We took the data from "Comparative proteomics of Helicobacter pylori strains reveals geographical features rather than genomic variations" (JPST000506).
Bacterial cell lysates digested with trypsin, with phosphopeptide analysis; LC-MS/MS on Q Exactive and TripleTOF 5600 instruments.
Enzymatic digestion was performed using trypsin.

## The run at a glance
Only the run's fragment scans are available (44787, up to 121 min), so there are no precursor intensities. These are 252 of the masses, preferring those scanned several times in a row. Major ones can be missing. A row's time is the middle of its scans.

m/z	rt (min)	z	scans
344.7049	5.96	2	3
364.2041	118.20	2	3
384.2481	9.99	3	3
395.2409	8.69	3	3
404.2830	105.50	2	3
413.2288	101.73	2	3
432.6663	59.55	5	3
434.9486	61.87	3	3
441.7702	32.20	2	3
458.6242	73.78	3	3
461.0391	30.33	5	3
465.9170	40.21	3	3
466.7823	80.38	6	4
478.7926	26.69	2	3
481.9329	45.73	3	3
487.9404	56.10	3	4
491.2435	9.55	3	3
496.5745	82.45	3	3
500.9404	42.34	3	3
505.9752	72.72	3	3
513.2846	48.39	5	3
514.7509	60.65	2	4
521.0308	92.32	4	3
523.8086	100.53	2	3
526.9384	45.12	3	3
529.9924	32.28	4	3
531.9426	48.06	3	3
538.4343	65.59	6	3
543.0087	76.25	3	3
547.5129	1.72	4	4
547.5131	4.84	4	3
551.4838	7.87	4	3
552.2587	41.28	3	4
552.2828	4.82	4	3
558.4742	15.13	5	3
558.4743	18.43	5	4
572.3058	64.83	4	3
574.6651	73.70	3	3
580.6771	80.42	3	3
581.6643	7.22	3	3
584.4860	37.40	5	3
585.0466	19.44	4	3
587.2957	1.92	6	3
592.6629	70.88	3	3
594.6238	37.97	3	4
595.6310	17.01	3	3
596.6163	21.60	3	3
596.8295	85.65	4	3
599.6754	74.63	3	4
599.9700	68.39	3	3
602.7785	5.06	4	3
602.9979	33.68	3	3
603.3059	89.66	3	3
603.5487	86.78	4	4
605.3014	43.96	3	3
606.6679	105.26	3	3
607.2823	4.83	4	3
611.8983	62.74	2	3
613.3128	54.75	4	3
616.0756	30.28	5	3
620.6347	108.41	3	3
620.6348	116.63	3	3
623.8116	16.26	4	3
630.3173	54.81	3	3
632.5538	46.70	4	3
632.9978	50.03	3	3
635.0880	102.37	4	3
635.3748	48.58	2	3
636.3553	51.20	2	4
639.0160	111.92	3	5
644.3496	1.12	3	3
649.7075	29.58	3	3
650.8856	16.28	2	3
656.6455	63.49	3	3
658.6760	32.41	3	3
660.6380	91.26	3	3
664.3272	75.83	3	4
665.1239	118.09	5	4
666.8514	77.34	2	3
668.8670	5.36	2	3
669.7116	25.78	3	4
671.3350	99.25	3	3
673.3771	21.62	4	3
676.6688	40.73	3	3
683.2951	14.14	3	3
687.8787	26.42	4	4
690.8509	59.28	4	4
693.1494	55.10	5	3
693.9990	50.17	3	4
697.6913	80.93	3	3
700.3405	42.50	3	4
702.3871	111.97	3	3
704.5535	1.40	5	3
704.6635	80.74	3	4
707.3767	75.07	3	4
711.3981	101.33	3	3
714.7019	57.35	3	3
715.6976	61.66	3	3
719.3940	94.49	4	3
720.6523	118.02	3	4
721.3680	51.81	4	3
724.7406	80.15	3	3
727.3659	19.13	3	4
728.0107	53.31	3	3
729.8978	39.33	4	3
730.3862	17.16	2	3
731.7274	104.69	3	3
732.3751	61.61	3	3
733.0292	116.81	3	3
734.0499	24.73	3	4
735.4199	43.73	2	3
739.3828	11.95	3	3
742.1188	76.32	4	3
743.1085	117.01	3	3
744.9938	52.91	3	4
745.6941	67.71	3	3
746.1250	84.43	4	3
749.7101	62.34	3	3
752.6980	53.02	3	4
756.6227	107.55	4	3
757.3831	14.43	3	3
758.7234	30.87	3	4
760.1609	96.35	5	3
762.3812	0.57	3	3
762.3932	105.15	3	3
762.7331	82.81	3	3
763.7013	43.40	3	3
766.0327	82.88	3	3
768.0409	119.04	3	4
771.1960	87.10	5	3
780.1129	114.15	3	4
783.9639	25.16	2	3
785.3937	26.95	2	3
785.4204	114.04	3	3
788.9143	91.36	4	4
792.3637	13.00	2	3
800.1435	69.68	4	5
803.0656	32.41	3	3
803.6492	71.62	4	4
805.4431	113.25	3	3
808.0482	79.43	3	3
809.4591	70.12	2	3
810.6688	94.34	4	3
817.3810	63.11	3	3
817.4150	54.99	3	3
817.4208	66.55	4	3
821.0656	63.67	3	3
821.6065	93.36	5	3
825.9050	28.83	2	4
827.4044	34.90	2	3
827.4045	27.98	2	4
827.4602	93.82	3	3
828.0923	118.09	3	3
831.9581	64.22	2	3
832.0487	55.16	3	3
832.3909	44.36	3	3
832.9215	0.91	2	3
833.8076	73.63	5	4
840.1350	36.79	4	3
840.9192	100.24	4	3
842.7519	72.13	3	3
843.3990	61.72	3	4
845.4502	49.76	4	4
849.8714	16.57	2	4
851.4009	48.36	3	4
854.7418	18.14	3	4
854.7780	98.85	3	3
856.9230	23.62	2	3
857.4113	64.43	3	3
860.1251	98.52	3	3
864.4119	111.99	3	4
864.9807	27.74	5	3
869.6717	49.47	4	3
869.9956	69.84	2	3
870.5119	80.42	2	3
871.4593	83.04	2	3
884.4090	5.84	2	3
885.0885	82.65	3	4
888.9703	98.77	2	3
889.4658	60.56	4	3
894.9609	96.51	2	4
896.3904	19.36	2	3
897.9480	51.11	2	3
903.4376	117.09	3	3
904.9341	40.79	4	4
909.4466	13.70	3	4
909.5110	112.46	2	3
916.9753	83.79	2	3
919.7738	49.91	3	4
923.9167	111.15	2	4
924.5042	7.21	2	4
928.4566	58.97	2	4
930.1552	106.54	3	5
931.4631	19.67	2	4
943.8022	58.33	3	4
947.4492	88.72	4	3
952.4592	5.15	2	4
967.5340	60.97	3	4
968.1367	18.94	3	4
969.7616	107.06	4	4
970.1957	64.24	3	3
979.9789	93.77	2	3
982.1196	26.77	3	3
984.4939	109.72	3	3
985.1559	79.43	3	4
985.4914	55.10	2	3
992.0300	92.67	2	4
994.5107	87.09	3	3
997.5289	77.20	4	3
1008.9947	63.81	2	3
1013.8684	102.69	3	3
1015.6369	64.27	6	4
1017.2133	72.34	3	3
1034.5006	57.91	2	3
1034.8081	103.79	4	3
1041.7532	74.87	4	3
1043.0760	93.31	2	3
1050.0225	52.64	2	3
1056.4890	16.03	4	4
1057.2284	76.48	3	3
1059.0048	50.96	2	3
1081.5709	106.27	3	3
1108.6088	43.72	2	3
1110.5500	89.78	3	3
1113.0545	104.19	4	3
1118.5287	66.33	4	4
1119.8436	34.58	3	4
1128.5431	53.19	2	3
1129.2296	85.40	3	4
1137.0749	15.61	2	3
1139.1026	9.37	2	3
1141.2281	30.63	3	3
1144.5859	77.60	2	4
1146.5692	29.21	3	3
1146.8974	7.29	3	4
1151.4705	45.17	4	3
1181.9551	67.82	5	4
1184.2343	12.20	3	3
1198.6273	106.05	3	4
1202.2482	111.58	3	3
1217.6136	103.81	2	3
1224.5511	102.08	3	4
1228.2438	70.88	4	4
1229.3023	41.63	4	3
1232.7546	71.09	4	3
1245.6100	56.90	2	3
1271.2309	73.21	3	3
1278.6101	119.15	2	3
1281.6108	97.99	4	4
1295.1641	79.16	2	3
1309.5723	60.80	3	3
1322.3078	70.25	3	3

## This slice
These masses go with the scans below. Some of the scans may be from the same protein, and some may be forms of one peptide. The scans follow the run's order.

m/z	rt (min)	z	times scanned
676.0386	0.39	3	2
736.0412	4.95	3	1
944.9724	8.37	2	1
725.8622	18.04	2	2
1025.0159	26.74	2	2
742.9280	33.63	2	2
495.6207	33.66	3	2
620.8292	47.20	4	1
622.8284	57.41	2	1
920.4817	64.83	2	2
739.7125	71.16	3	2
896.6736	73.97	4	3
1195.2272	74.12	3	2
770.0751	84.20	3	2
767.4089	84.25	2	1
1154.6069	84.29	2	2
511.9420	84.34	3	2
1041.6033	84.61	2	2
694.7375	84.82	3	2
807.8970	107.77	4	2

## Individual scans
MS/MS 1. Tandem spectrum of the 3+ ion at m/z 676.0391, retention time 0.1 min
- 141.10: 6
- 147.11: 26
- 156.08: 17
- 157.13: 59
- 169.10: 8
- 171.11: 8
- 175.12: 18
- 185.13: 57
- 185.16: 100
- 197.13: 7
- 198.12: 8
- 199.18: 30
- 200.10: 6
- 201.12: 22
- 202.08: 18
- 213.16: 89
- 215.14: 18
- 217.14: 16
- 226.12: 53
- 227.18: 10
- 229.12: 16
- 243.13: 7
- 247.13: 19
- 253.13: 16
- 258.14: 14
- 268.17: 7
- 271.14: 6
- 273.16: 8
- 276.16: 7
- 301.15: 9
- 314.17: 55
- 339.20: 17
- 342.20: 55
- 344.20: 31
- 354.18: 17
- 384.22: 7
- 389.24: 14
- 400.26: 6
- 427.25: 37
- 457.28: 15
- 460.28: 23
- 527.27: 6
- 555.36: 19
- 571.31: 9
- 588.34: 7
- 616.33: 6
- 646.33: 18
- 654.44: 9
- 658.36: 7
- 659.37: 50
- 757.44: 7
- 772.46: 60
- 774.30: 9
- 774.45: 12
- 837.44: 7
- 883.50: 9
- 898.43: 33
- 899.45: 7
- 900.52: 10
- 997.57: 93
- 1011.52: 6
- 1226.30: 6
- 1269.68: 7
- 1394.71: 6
Best candidate: IVMLSGGVASNPQLAQALEK
Confidence in the match: near certain, 99%
Protein: Outer membrane protein (BB413_03880, A0A2A6XDN1)
What each peak is: 185.16 (a2+), 997.57 (y9+), 213.16 (b2+), 772.46 (y7+), 157.13 (internal-LA-CO), 185.13 (internal-LA), 314.17 (internal-ALE), 226.12 (internal-PQ), 659.37 (y6+), 344.20 (b3+), 147.11 (y1+), 460.28 (y4+), 201.12 (internal-LS), 215.14 (internal-LE-CO), 202.08 (internal-SN), 339.20 (internal-PQL), 457.28 (b4+), 389.24 (y3+), 258.14 (y2-H2O+), 900.52 (y8+), 301.15 (internal-SGGV), 571.31 (y5-NH3+), 171.11 (internal-VA), 198.12 (internal-PQ-CO), 276.16 (y2+), 658.36 (b7+), 243.13 (internal-LE), 1269.68 (y12+), 588.34 (y5+), 200.10 (internal-AQ), 1011.52 (b11-H2O+), 271.14 (internal-AQA)

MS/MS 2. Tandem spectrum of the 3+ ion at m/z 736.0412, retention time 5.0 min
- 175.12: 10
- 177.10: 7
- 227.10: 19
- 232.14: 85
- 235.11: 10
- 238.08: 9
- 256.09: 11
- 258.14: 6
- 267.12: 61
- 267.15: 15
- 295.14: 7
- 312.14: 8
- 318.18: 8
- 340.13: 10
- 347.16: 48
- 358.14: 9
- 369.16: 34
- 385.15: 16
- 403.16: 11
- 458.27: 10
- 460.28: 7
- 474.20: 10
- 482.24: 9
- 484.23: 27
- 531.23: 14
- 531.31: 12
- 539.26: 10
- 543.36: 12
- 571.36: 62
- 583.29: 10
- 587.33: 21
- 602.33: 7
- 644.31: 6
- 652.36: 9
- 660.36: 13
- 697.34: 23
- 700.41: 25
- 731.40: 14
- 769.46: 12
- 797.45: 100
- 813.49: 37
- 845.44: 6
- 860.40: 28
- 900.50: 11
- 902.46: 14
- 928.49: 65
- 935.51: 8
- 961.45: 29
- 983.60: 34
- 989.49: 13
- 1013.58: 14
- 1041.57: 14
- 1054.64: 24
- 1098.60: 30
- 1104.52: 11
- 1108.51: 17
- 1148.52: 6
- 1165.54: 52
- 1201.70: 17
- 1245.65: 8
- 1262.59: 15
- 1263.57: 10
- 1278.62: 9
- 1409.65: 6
Best candidate: RSTILPEMIGFTYNVHN[Deamidated]GR
Confidence in the match: near certain, 99%
Protein: Small ribosomal subunit protein uS19 (rpsS, P56026)
What each peak is: 797.45 (b7+), 232.14 (y2+), 928.49 (b8+), 571.36 (b5+), 1165.54 (y10+), 1098.60 (b10+), 961.45 (y8+), 860.40 (y7+), 484.23 (y4+), 697.34 (y6+), 227.10 (internal-PE), 1108.51 (y9+), 1041.57 (b9+), 1013.58 (a9+), 543.36 (a5+), 769.46 (a7+), 900.50 (a8+), 583.29 (y5+), 340.13 (internal-PEM-H2O), 175.12 (y1+), 458.27 (b4+), 358.14 (internal-PEM), 1278.62 (y11+), 318.18 (internal-IGF), 1409.65 (y12+)

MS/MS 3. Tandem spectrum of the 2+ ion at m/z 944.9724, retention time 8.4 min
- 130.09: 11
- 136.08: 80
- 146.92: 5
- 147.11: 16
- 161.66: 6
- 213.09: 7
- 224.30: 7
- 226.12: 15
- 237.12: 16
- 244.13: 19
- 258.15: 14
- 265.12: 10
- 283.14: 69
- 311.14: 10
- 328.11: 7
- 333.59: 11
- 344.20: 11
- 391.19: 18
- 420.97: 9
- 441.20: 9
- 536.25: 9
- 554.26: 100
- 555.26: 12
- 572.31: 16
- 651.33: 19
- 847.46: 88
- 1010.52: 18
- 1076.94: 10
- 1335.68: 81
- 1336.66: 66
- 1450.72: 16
Best candidate: YFKDPDLYPVFIDEK
Confidence in the match: near certain, 99%
Protein: Aspartyl/glutamyl-tRNA(Asn/Gln) amidotransferase subunit B (gatB, O25372)
What each peak is: 554.26 (b4+), 847.46 (y7+), 1335.68 (y11+), 136.08 (imm Y), 283.14 (a2+), 651.33 (y5+), 244.13 (internal-KD), 391.19 (y3+), 1010.52 (y8+), 147.11 (y1+), 1450.72 (y12+), 572.31 (internal-PVFID), 258.15 (y2-H2O+), 344.20 (internal-PVF), 130.09 (y1-NH3+), 311.14 (b2+), 441.20 (internal-DPDL), 536.25 (b4-H2O+), 213.09 (internal-DP)

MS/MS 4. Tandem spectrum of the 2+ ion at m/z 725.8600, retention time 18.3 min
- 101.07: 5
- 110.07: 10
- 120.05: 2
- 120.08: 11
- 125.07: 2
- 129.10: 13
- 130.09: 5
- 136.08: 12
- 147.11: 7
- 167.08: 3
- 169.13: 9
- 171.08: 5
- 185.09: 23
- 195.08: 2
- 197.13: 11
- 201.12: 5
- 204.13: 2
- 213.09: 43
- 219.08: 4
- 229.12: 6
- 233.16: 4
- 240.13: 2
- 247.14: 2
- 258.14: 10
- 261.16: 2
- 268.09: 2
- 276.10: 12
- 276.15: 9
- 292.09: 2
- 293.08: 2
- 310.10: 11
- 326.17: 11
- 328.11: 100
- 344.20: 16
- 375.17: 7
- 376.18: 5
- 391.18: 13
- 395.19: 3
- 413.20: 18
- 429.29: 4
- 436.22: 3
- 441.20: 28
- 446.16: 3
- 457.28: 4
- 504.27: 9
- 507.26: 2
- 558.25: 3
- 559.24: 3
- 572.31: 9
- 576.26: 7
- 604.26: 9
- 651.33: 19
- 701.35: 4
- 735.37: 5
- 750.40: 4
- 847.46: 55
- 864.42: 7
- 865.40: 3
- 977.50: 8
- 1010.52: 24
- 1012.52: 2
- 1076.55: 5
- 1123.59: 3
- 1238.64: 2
Against scan 3, the neutral mass is about 438.22 Da lighter. Recurring here: scan 3's y1+, y3+, y5+, y7+ and y8+.
Best candidate: DPDLYPVFIDEK
Confidence in the match: near certain, 99%
Protein: Aspartyl/glutamyl-tRNA(Asn/Gln) amidotransferase subunit B (gatB, O25372)
What each peak is: 328.11 (b3+), 847.46 (y7+), 213.09 (b2+), 441.20 (b4+), 1010.52 (y8+), 185.09 (a2+), 651.33 (y5+), 413.20 (a4+), 344.20 (internal-PVF), 391.18 (y3+), 129.10 (y1-H2O+), 136.08 (imm Y), 120.08 (imm F), 310.10 (b3-H2O+), 326.17 (internal-PDL), 197.13 (internal-PV), 258.14 (y2-H2O+), 169.13 (internal-PV-CO), 504.27 (y4+), 572.31 (internal-PVFID), 604.26 (b5+), 276.15 (y2+), 147.11 (y1+), 576.26 (a5+), 229.12 (internal-DL), 201.12 (internal-DL-CO), 130.09 (y1-NH3+), 376.18 (internal-FID), 457.28 (internal-PVFI), 701.35 (internal-PVFIDE), 750.40 (y6+), 233.16 (internal-FI-CO), 195.08 (b2-H2O+), 507.26 (internal-YPVF), 261.16 (internal-FI), 247.14 (internal-VF), 1238.64 (y10+)

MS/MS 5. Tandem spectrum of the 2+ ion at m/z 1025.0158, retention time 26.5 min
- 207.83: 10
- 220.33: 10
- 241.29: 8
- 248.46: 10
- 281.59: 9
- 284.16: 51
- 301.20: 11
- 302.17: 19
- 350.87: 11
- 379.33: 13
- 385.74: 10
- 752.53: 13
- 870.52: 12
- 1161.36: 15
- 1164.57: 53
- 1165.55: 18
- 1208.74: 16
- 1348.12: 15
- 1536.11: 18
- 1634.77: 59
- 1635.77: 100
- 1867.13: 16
Best candidate: STILPEMIGFTYNVHNGR
Confidence in the match: toss-up, 60%
Protein: Small ribosomal subunit protein uS19 (rpsS, P56026), if the peptide is right
What each peak is: 1635.77 (y14+ M+1), 1634.77 (y14+), 1164.57 (y10+), 284.16 (b3-H2O+), 302.17 (b3+)

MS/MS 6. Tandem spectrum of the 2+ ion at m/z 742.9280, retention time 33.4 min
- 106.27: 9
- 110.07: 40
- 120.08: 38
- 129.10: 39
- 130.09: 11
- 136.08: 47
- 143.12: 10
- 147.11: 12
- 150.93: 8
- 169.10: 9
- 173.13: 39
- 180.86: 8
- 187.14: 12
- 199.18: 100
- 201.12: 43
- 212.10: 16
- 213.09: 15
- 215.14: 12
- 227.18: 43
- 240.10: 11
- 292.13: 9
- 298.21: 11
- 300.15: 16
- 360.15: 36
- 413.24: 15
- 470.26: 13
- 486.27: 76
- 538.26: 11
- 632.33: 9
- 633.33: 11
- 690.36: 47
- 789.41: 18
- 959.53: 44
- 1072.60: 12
Best candidate: LIADIGLVGFPNAGK
Confidence in the match: near certain, 99%
Protein: GTPase Obg (obg, Q9ZMD3)
What each peak is: 199.18 (a2+), 486.27 (y5+), 690.36 (y7+), 959.53 (y10+), 227.18 (b2+), 129.10 (y1-H2O+), 120.08 (imm F), 789.41 (y8+), 212.10 (internal-PN), 300.15 (internal-IAD), 413.24 (b4+), 1072.60 (y11+), 147.11 (y1+), 298.21 (b3+), 130.09 (y1-NH3+), 633.33 (y6+)

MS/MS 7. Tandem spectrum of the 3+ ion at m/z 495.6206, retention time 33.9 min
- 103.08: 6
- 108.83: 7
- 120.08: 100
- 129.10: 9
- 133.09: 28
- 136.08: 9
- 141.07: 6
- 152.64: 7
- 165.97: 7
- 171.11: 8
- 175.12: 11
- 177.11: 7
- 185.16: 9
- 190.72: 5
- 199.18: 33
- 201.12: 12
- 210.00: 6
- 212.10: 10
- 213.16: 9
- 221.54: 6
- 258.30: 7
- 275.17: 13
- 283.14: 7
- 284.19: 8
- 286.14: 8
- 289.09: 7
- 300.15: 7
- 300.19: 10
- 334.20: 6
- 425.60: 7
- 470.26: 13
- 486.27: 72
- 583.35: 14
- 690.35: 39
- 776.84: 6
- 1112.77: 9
Best candidate: LIADIGLVGFPNAGK
Confidence in the match: very likely, 90%
Protein: GTPase Obg (obg, Q9ZMD3)
What each peak is: 120.08 (imm F), 486.27 (y5+), 690.35 (y7+), 199.18 (a2+), 583.35 (b6+), 275.17 (y3+), 212.10 (internal-PN), 129.10 (y1-H2O+), 185.16 (internal-LV-CO), 213.16 (internal-LV), 284.19 (internal-IGL), 171.11 (internal-IG), 286.14 (internal-DIG), 283.14 (internal-PNA)

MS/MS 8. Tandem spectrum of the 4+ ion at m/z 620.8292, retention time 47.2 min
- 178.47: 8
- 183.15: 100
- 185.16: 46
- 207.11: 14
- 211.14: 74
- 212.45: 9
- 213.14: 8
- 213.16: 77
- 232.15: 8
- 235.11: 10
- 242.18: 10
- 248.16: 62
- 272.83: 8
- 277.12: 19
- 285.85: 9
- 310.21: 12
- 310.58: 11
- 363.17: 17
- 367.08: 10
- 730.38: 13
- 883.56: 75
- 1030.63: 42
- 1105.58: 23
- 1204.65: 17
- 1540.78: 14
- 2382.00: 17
Best candidate: AYQISQFEVPIVSDGKLEIDTK
Confidence in the match: toss-up, 60%
Protein: Aspartyl/glutamyl-tRNA(Asn/Gln) amidotransferase subunit B (gatB, O25372), if the peptide is right
What each peak is: 248.16 (y2+), 1105.58 (y10+), 363.17 (b3+), 1204.65 (y11+), 207.11 (a2+), 310.21 (internal-VPI), 235.11 (b2+)

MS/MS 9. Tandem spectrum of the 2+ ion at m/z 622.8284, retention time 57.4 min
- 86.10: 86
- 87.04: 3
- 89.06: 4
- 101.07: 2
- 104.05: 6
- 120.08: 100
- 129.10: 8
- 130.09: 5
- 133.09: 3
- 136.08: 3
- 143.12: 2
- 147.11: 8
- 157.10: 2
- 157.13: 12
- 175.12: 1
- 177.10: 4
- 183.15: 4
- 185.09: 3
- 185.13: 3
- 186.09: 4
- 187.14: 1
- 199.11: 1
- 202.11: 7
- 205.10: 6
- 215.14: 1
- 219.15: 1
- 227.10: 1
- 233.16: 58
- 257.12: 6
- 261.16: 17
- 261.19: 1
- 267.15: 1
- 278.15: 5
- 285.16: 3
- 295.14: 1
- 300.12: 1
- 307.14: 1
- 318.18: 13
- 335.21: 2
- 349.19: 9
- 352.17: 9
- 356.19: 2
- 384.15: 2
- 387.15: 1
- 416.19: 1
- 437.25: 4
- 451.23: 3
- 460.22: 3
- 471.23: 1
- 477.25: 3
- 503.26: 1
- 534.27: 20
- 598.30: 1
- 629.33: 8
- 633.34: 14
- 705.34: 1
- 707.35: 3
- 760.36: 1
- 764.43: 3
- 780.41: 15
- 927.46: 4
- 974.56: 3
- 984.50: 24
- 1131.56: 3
Best candidate: LFGFFVGQAMK
Confidence in the match: near certain, 99%
Protein: Aspartyl/glutamyl-tRNA(Asn/Gln) amidotransferase subunit B (gatB, O25372)
What each peak is: 120.08 (imm F), 86.10 (imm L/I), 233.16 (a2+), 984.50 (y9+), 534.27 (y5+), 261.16 (b2+), 780.41 (y7+), 633.34 (y6+), 318.18 (b3+), 349.19 (y3+), 352.17 (internal-FGF), 129.10 (y1-H2O+), 147.11 (y1+), 257.12 (internal-GQA), 104.05 (imm M), 205.10 (internal-FG), 130.09 (y1-NH3+), 278.15 (y2+), 186.09 (internal-GQ), 177.10 (internal-FG-CO), 1131.56 (y10+), 460.22 (y4-NH3+), 477.25 (y4+), 451.23 (internal-GFFV), 285.16 (internal-VGQ), 157.10 (internal-VG), 101.07 (imm Q), 356.19 (internal-VGQA), 267.15 (internal-FF-CO), 295.14 (internal-FF)

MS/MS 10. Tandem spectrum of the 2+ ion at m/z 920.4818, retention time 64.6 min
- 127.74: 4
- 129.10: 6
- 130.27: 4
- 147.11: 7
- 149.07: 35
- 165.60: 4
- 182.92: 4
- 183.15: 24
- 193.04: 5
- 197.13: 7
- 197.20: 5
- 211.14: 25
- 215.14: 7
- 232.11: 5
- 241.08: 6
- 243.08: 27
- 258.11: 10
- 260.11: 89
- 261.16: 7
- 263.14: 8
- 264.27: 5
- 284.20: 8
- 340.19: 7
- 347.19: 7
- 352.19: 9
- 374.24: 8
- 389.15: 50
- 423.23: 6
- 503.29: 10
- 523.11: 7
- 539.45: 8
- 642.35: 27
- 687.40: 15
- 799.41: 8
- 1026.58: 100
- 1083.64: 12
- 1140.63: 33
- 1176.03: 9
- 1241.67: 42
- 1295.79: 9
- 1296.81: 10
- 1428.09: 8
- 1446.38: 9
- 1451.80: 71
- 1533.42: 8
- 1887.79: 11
Best candidate: MQEPITNPLELAENLK
Confidence in the match: near certain, 99%
Protein: Outer membrane protein (BB413_03880, A0A2A6XDN1)
What each peak is: 1026.58 (y9+), 260.11 (b2+), 1451.80 (y13+), 389.15 (b3+), 1241.67 (y11+), 1140.63 (y10+), 243.08 (b2-NH3+), 211.14 (internal-PI), 183.15 (internal-PI-CO), 687.40 (y6+), 258.11 (internal-QE), 374.24 (y3+), 215.14 (internal-IT), 147.11 (y1+), 340.19 (internal-EPI), 197.13 (internal-IT-H2O), 129.10 (y1-H2O+), 232.11 (a2+)

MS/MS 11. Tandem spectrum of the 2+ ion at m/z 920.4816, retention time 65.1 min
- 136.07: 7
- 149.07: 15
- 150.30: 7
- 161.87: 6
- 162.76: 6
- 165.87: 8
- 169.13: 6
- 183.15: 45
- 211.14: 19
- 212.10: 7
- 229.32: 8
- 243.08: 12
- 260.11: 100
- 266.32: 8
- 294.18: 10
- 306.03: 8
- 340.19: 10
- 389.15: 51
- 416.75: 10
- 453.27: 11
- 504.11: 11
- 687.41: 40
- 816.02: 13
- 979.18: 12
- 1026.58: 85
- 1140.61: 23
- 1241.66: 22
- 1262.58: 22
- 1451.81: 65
Same precursor as scan 10. Shared peaks include scan 10's b2+, b3+, y6+, y9+, y10+, y11+ and y13+.
Best candidate: MQEPITNPLELAENLK
Confidence in the match: very likely, 90%
Protein: Outer membrane protein (BB413_03880, A0A2A6XDN1)
What each peak is: 260.11 (b2+), 1026.58 (y9+), 1451.81 (y13+), 389.15 (b3+), 183.15 (internal-PI-CO), 687.41 (y6+), 1140.61 (y10+), 1241.66 (y11+), 211.14 (internal-PI), 243.08 (b2-NH3+), 453.27 (internal-PLEL), 340.19 (internal-EPI), 212.10 (internal-NP)

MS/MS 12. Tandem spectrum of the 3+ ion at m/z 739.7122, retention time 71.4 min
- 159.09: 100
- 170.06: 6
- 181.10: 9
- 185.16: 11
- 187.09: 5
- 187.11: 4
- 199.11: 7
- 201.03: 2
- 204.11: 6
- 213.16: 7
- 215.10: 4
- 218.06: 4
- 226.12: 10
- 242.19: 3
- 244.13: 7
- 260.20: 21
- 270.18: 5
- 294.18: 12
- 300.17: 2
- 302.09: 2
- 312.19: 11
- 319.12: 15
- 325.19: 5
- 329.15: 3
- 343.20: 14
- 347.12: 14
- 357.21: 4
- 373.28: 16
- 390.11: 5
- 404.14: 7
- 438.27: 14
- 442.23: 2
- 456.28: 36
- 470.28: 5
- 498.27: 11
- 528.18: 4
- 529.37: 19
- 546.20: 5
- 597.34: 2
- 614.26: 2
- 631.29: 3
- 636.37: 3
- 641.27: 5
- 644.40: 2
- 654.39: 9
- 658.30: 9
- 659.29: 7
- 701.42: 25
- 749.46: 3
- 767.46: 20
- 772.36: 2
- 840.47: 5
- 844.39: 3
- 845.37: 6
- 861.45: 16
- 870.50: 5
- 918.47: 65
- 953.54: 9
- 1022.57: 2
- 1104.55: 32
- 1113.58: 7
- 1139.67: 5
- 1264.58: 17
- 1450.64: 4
Best candidate: VDKIPTLWC[Carbamidomethyl]WGC[Carbamidomethyl]GDGVILK
Confidence in the match: near certain, 99%
Protein: OorB subunit of 2-oxoglutarate:acceptor oxidoreductase (oorB, O68229)
What each peak is: 159.09 (imm W), 918.47 (y9+), 456.28 (b4+), 1104.55 (y10+), 701.42 (y7+), 260.20 (y2+), 767.46 (b7+), 529.37 (y5+), 1264.58 (y11+), 373.28 (y3+), 861.45 (y8+), 319.12 (internal-WC[Carbamidomethyl]-CO), 343.20 (b3+), 438.27 (b4-H2O+), 347.12 (internal-WC[Carbamidomethyl]), 294.18 (internal-IPT-H2O), 185.16 (internal-VI-CO), 498.27 (internal-PTLW), 312.19 (internal-IPT), 654.39 (b6+), 181.10 (internal-PT-H2O), 953.54 (b8+), 658.30 (internal-PTLWC[Carbamidomethyl]), 1113.58 (b9+), 213.16 (internal-VI), 244.13 (internal-DK), 199.11 (internal-PT), 404.14 (internal-C[Carbamidomethyl]WG), 325.19 (b3-H2O+), 270.18 (internal-GVI), 390.11 (internal-GC[Carbamidomethyl]GD), 218.06 (internal-GC[Carbamidomethyl]), 187.11 (a2+), 215.10 (b2+), 357.21 (internal-DKI), 329.15 (internal-GDGV), 242.19 (y2-H2O+), 636.37 (b6-H2O+), 749.46 (b7-H2O+), 644.40 (y6+), 300.17 (internal-LW)

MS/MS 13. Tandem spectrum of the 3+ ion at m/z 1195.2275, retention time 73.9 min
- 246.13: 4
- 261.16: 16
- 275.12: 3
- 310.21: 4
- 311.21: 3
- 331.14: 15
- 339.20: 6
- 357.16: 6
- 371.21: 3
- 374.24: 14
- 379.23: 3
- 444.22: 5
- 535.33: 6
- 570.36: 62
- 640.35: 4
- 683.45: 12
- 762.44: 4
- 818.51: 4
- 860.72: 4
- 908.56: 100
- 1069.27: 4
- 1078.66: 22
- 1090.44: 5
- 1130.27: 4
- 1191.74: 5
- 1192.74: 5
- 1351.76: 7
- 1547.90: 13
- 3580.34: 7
Best candidate: IFC[Carbamidomethyl]SC[Carbamidomethyl]STSFGESPNSNTC[Carbamidomethyl]PVC[Carbamidomethyl]LGLPGALPVLNK
Confidence in the match: very likely, 90%
Protein: Aspartyl/glutamyl-tRNA(Asn/Gln) amidotransferase subunit B (gatB, O25372)
What each peak is: 908.56 (y9+), 570.36 (y5+), 1078.66 (y11+), 261.16 (b2+), 331.14 (internal-C[Carbamidomethyl]LG), 374.24 (y3+), 1547.90 (y15+), 683.45 (y6+), 1351.76 (y13+), 535.33 (internal-PGALPV), 339.20 (internal-LPGA), 357.16 (internal-C[Carbamidomethyl]PV), 1192.74 (y12+ M+1), 444.22 (internal-C[Carbamidomethyl]LGL), 1191.74 (y12+), 1090.44 (b9+), 310.21 (internal-LPV), 640.35 (internal-PVC[Carbamidomethyl]LGL)

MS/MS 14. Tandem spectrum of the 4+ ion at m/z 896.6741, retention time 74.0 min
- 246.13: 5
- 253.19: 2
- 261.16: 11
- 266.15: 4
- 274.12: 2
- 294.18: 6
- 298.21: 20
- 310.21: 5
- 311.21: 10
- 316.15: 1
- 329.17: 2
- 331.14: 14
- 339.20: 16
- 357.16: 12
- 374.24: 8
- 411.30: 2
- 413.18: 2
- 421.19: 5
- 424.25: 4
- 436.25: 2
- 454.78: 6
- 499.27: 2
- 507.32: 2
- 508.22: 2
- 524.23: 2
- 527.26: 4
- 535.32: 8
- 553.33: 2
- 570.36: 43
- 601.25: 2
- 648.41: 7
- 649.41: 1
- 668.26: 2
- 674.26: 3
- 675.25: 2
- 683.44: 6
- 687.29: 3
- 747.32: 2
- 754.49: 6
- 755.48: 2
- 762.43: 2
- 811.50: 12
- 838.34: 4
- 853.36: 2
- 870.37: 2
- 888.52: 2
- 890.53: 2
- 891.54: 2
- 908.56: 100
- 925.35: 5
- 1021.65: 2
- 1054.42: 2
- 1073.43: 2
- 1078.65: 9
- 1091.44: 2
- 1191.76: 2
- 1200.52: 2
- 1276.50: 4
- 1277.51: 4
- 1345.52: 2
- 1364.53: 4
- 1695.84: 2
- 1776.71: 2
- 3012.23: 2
Same neutral mass as scan 13, at another charge and at about the same time. Shared peaks include scan 13's b2+, y3+, y5+, y6+, y9+, y11+ and y12+.
Best candidate: IFC[Carbamidomethyl]SC[Carbamidomethyl]STSFGESPNSNTC[Carbamidomethyl]PVC[Carbamidomethyl]LGLPGALPVLNK
Confidence in the match: very likely, 90%
Protein: Aspartyl/glutamyl-tRNA(Asn/Gln) amidotransferase subunit B (gatB, O25372)
What each peak is: 908.56 (y9+), 570.36 (y5+), 339.20 (internal-LPGA), 331.14 (internal-C[Carbamidomethyl]LG), 811.50 (y8+), 357.16 (internal-C[Carbamidomethyl]PV), 261.16 (b2+), 1078.65 (y11+), 374.24 (y3+), 535.32 (internal-PGALPV), 454.78 (y9++), 683.44 (y6+), 754.49 (y7+), 310.21 (internal-LPV), 421.19 (b3+), 246.13 (internal-C[Carbamidomethyl]L-CO), 925.35 (b8-H2O+), 1277.51 (b11+ M+1), 1276.50 (b11+), 838.34 (b7-H2O+), 527.26 (internal-PVC[Carbamidomethyl]LG), 424.25 (internal-PVLN), 674.26 (internal-PNSNTC[Carbamidomethyl]), 891.54 (y9-NH3+), 1345.52 (b12-H2O+), 553.33 (y5-NH3+), 436.25 (internal-PGALP), 1021.65 (y10+), 274.12 (internal-C[Carbamidomethyl]L), 668.26 (b5+), 1191.76 (y12+), 508.22 (b4+), 413.18 (internal-PNSN)

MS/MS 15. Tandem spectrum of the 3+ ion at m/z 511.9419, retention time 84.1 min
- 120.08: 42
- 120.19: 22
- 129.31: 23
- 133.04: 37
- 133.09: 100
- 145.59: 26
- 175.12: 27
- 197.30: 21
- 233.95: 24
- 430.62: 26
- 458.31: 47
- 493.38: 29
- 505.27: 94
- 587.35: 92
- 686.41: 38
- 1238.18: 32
Best candidate: TSVTWLC[Carbamidomethyl]VELLGR
Confidence in the match: very likely, 90%
Protein: Aspartyl/glutamyl-tRNA(Asn/Gln) amidotransferase subunit B (gatB, O25372)
What each peak is: 587.35 (y5+), 458.31 (y4+), 686.41 (y6+), 133.04 (imm C(cam)), 175.12 (y1+)

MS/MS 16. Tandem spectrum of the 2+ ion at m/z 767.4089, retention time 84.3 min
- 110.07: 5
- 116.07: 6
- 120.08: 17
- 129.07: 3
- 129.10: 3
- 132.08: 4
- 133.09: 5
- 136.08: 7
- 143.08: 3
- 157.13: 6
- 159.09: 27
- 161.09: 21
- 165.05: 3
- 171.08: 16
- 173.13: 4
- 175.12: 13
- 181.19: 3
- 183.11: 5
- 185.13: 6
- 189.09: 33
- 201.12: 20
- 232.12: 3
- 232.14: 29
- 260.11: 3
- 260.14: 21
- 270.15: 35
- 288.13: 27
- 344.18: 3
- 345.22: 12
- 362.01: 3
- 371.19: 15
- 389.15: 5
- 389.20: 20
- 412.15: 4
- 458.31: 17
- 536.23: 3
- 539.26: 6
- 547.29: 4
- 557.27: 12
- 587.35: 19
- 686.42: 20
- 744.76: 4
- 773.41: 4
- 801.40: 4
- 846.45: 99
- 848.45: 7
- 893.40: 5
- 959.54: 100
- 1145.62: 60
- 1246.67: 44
Same neutral mass as scan 15, in a different charge state and at about the same time. The peaks in common include that scan's y1+, y4+, y5+ and y6+.
Best candidate: TSVTWLC[Carbamidomethyl]VELLGR
Confidence in the match: near certain, 99%
Protein: Aspartyl/glutamyl-tRNA(Asn/Gln) amidotransferase subunit B (gatB, O25372)
What each peak is: 959.54 (y8+), 846.45 (y7+), 1145.62 (y9+), 1246.67 (y10+), 270.15 (b3-H2O+), 189.09 (b2+), 232.14 (y2+), 159.09 (imm W), 161.09 (a2+), 201.12 (internal-VT), 686.42 (y6+), 389.20 (b4+), 587.35 (y5+), 458.31 (y4+), 171.08 (b2-H2O+), 371.19 (b4-H2O+), 175.12 (y1+), 557.27 (b5-H2O+), 345.22 (y3+), 183.11 (internal-VT-H2O), 389.15 (internal-C[Carbamidomethyl]VE), 173.13 (internal-VT-CO)

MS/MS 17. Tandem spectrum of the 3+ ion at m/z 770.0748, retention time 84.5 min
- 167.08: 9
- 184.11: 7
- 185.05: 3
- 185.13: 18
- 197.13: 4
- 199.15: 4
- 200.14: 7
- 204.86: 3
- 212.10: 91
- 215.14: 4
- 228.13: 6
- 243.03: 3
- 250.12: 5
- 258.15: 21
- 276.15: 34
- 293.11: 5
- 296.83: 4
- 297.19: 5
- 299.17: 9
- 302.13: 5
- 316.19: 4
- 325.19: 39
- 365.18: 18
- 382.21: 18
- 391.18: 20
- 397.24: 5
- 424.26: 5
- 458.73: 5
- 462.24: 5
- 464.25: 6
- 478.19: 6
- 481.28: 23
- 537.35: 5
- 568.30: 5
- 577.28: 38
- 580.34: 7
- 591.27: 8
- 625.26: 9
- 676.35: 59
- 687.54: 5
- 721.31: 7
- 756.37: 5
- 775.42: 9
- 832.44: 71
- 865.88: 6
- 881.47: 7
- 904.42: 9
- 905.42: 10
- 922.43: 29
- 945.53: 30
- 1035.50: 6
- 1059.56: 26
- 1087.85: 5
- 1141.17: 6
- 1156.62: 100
Best candidate: IANYEFTTLVPNLGVVSVDEK
Confidence in the match: near certain, 99%
Protein: GTPase Obg (obg, Q9ZMD3)
What each peak is: 1156.62 (y11+), 212.10 (internal-PN), 832.44 (y8+), 676.35 (y6+), 325.19 (internal-PNL), 577.28 (y5+), 276.15 (y2+), 945.53 (y9+), 922.43 (b8-H2O+), 1059.56 (y10+), 481.28 (internal-PNLGV), 258.15 (y2-H2O+), 391.18 (y3+), 185.13 (b2+), 382.21 (internal-PNLG), 299.17 (b3+), 775.42 (y7+), 591.27 (b5+), 200.14 (internal-NL-CO), 721.31 (b6-NH3+), 184.11 (internal-PN-CO), 228.13 (internal-NL), 478.19 (internal-ANYE), 1035.50 (b9-H2O+), 462.24 (b4+), 302.13 (internal-SVD), 293.11 (internal-YE), 424.26 (internal-LVPN), 215.14 (internal-TL), 197.13 (internal-VP)

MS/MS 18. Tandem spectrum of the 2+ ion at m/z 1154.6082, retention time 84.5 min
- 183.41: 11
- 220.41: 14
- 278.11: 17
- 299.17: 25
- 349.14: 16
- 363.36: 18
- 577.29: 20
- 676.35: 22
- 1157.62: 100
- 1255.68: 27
Same neutral mass as scan 17, at another charge and at about the same time. Recurring here: that scan's b3+, y5+ and y6+.
Best candidate: IANYEFTTLVPNLGVVSVDEK
Confidence in the match: toss-up, 60%
Protein: GTPase Obg (obg, Q9ZMD3), if the peptide is right
What each peak is: 1255.68 (y12+), 299.17 (b3+), 676.35 (y6+), 577.29 (y5+)

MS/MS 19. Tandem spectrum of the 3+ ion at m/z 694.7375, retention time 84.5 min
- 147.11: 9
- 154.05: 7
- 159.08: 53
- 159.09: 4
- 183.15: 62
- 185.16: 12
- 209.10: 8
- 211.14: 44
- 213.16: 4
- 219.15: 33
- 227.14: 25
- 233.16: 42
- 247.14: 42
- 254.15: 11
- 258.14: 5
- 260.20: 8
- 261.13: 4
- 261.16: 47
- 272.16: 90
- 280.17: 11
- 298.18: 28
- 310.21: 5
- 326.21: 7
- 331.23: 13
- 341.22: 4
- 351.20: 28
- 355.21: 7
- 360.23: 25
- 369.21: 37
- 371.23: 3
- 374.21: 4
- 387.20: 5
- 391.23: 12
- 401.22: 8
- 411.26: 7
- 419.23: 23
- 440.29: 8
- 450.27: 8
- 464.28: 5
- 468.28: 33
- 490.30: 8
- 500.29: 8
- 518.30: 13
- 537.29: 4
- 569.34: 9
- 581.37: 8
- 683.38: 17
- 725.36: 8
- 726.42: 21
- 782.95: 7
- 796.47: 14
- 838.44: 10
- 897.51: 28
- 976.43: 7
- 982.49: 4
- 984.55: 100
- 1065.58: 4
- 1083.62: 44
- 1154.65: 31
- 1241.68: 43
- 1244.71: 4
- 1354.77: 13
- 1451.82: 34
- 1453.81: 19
Best candidate: SALFVLPLSAVSTLNTHALK
Confidence in the match: near certain, 99%
Protein: a variant or close relative of GTPase Obg (obg, Q9ZMD3)
What each peak is: 984.55 (y9+), 272.16 (b3+), 183.15 (internal-LP-CO), 159.08 (b2+), 261.16 (internal-LF), 1083.62 (y10+), 211.14 (internal-LP), 1241.68 (y12+), 233.16 (internal-LF-CO), 247.14 (internal-FV), 369.21 (internal-PLSA), 1451.82 (y14+), 219.15 (internal-FV-CO), 1154.65 (y11+), 298.18 (internal-PLS), 897.51 (y8+), 360.23 (internal-LFV), 419.23 (b4+), 726.42 (y14++), 683.38 (y6+), 796.47 (y7+), 331.23 (y3+), 1354.77 (y13+), 518.30 (b5+), 391.23 (a4+), 185.16 (internal-VL-CO), 254.15 (b3-H2O+), 280.17 (internal-PLS-H2O), 147.11 (y1+), 569.34 (y5+), 260.20 (y2+), 401.22 (b4-H2O+), 500.29 (b5-H2O+), 209.10 (internal-HA), 490.30 (a5+), 411.26 (internal-LPLS), 782.95 (y15++), 258.14 (internal-SAV), 310.21 (internal-VLP), 213.16 (internal-VL), 371.23 (internal-LSAV)

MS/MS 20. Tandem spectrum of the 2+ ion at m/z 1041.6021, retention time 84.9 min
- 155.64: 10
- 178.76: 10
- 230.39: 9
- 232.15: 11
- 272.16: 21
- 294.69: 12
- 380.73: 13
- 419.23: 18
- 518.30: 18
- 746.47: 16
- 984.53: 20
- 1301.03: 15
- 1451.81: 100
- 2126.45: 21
The same neutral mass as scan 19, at another charge and at about the same time. Shared peaks include scan 19's b3+, b4+, b5+, y9+ and y14+.
Best candidate: SALFVLPLSAVSTLNTHALK
Confidence in the match: very likely, 90%
Protein: a variant or close relative of GTPase Obg (obg, Q9ZMD3)
What each peak is: 1451.81 (y14+), 272.16 (b3+), 984.53 (y9+), 419.23 (b4+), 518.30 (b5+)

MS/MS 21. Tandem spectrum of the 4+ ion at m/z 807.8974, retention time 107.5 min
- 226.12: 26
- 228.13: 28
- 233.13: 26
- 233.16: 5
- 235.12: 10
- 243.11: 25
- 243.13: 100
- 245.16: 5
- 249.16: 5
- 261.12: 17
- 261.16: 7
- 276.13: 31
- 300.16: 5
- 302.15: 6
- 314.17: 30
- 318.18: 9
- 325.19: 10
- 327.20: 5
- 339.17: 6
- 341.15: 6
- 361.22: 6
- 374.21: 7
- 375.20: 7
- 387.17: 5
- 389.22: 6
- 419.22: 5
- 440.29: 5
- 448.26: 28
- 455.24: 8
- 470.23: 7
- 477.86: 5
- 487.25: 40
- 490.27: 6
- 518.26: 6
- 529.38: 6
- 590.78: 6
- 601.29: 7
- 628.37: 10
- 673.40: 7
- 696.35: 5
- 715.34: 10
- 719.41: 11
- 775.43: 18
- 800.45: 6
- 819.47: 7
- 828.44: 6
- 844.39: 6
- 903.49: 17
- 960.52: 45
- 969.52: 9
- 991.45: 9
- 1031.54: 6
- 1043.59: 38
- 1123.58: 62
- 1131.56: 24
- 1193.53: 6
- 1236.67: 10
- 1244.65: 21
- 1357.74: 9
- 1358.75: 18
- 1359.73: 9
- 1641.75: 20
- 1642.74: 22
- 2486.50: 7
Best candidate: LEAFGLEPYLGFLHPHLTSDFENNPNEK
Confidence in the match: very likely, 90%
Protein: a variant or close relative of GTPase Obg (obg, Q9ZMD3)
What each peak is: 243.13 (b2+), 487.25 (y4+), 276.13 (internal-AFG), 314.17 (b3+), 1642.74 (y14+ M+1), 1641.75 (y14+), 715.34 (y6+), 318.18 (internal-FGL), 991.45 (y8+), 455.24 (internal-GFLH), 470.23 (y4-NH3+), 374.21 (internal-PYL), 601.29 (y5+), 341.15 (internal-PNE), 518.26 (b5+), 490.27 (a5+), 844.39 (y7+), 389.22 (internal-AFGL), 300.16 (internal-GLE)

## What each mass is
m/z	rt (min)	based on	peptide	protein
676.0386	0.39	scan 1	IVMLSGGVASNPQLAQALEK	Outer membrane protein (A0A2A6XDN1)
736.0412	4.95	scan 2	RSTILPEMIGFTYNVHN[Deamidated]GR	rpsS
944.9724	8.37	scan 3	YFKDPDLYPVFIDEK	gatB
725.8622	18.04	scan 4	DPDLYPVFIDEK	gatB
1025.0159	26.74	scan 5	STILPEMIGFTYNVHNGR (uncertain)	rpsS, if the peptide is right
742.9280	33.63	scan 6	LIADIGLVGFPNAGK	obg
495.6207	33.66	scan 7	LIADIGLVGFPNAGK	obg
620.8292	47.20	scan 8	AYQISQFEVPIVSDGKLEIDTK (uncertain)	gatB, if the peptide is right
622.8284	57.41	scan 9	LFGFFVGQAMK	gatB
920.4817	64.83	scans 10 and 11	MQEPITNPLELAENLK	Outer membrane protein (A0A2A6XDN1)
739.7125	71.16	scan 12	VDKIPTLWC[Carbamidomethyl]WGC[Carbamidomethyl]GDGVILK	oorB
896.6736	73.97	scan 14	IFC[Carbamidomethyl]SC[Carbamidomethyl]STSFGESPNSNTC[Carbamidomethyl]PVC[Carbamidomethyl]LGLPGALPVLNK	gatB
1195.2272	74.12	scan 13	IFC[Carbamidomethyl]SC[Carbamidomethyl]STSFGESPNSNTC[Carbamidomethyl]PVC[Carbamidomethyl]LGLPGALPVLNK	gatB
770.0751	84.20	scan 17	IANYEFTTLVPNLGVVSVDEK	obg
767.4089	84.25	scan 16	TSVTWLC[Carbamidomethyl]VELLGR	gatB
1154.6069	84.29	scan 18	IANYEFTTLVPNLGVVSVDEK (uncertain)	obg, if the peptide is right
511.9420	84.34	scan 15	TSVTWLC[Carbamidomethyl]VELLGR	gatB
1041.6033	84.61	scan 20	SALFVLPLSAVSTLNTHALK	a variant or close relative of obg
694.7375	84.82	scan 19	SALFVLPLSAVSTLNTHALK	a variant or close relative of obg
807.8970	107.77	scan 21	LEAFGLEPYLGFLHPHLTSDFENNPNEK	a variant or close relative of obg

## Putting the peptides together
- Scans 1, 10 and 11: 2 peptides of Outer membrane protein (BB413_03880, A0A2A6XDN1). These scans cover residues 113-148 of its 366 residues.
- Scans 3, 4, 9, 13, 14, 15 and 16: 5 peptides of Aspartyl/glutamyl-tRNA(Asn/Gln) amidotransferase subunit B (gatB, O25372). These scans cover residues 21-53, 272-286, 341-353 and 445-455 of its 474 residues. Scan 8 may belong here too.
- Scans 6, 7, 17, 19, 20 and 21: 4 peptides of GTPase Obg (obg, Q9ZMD3) or of its close relatives. Scan 18 may belong here too.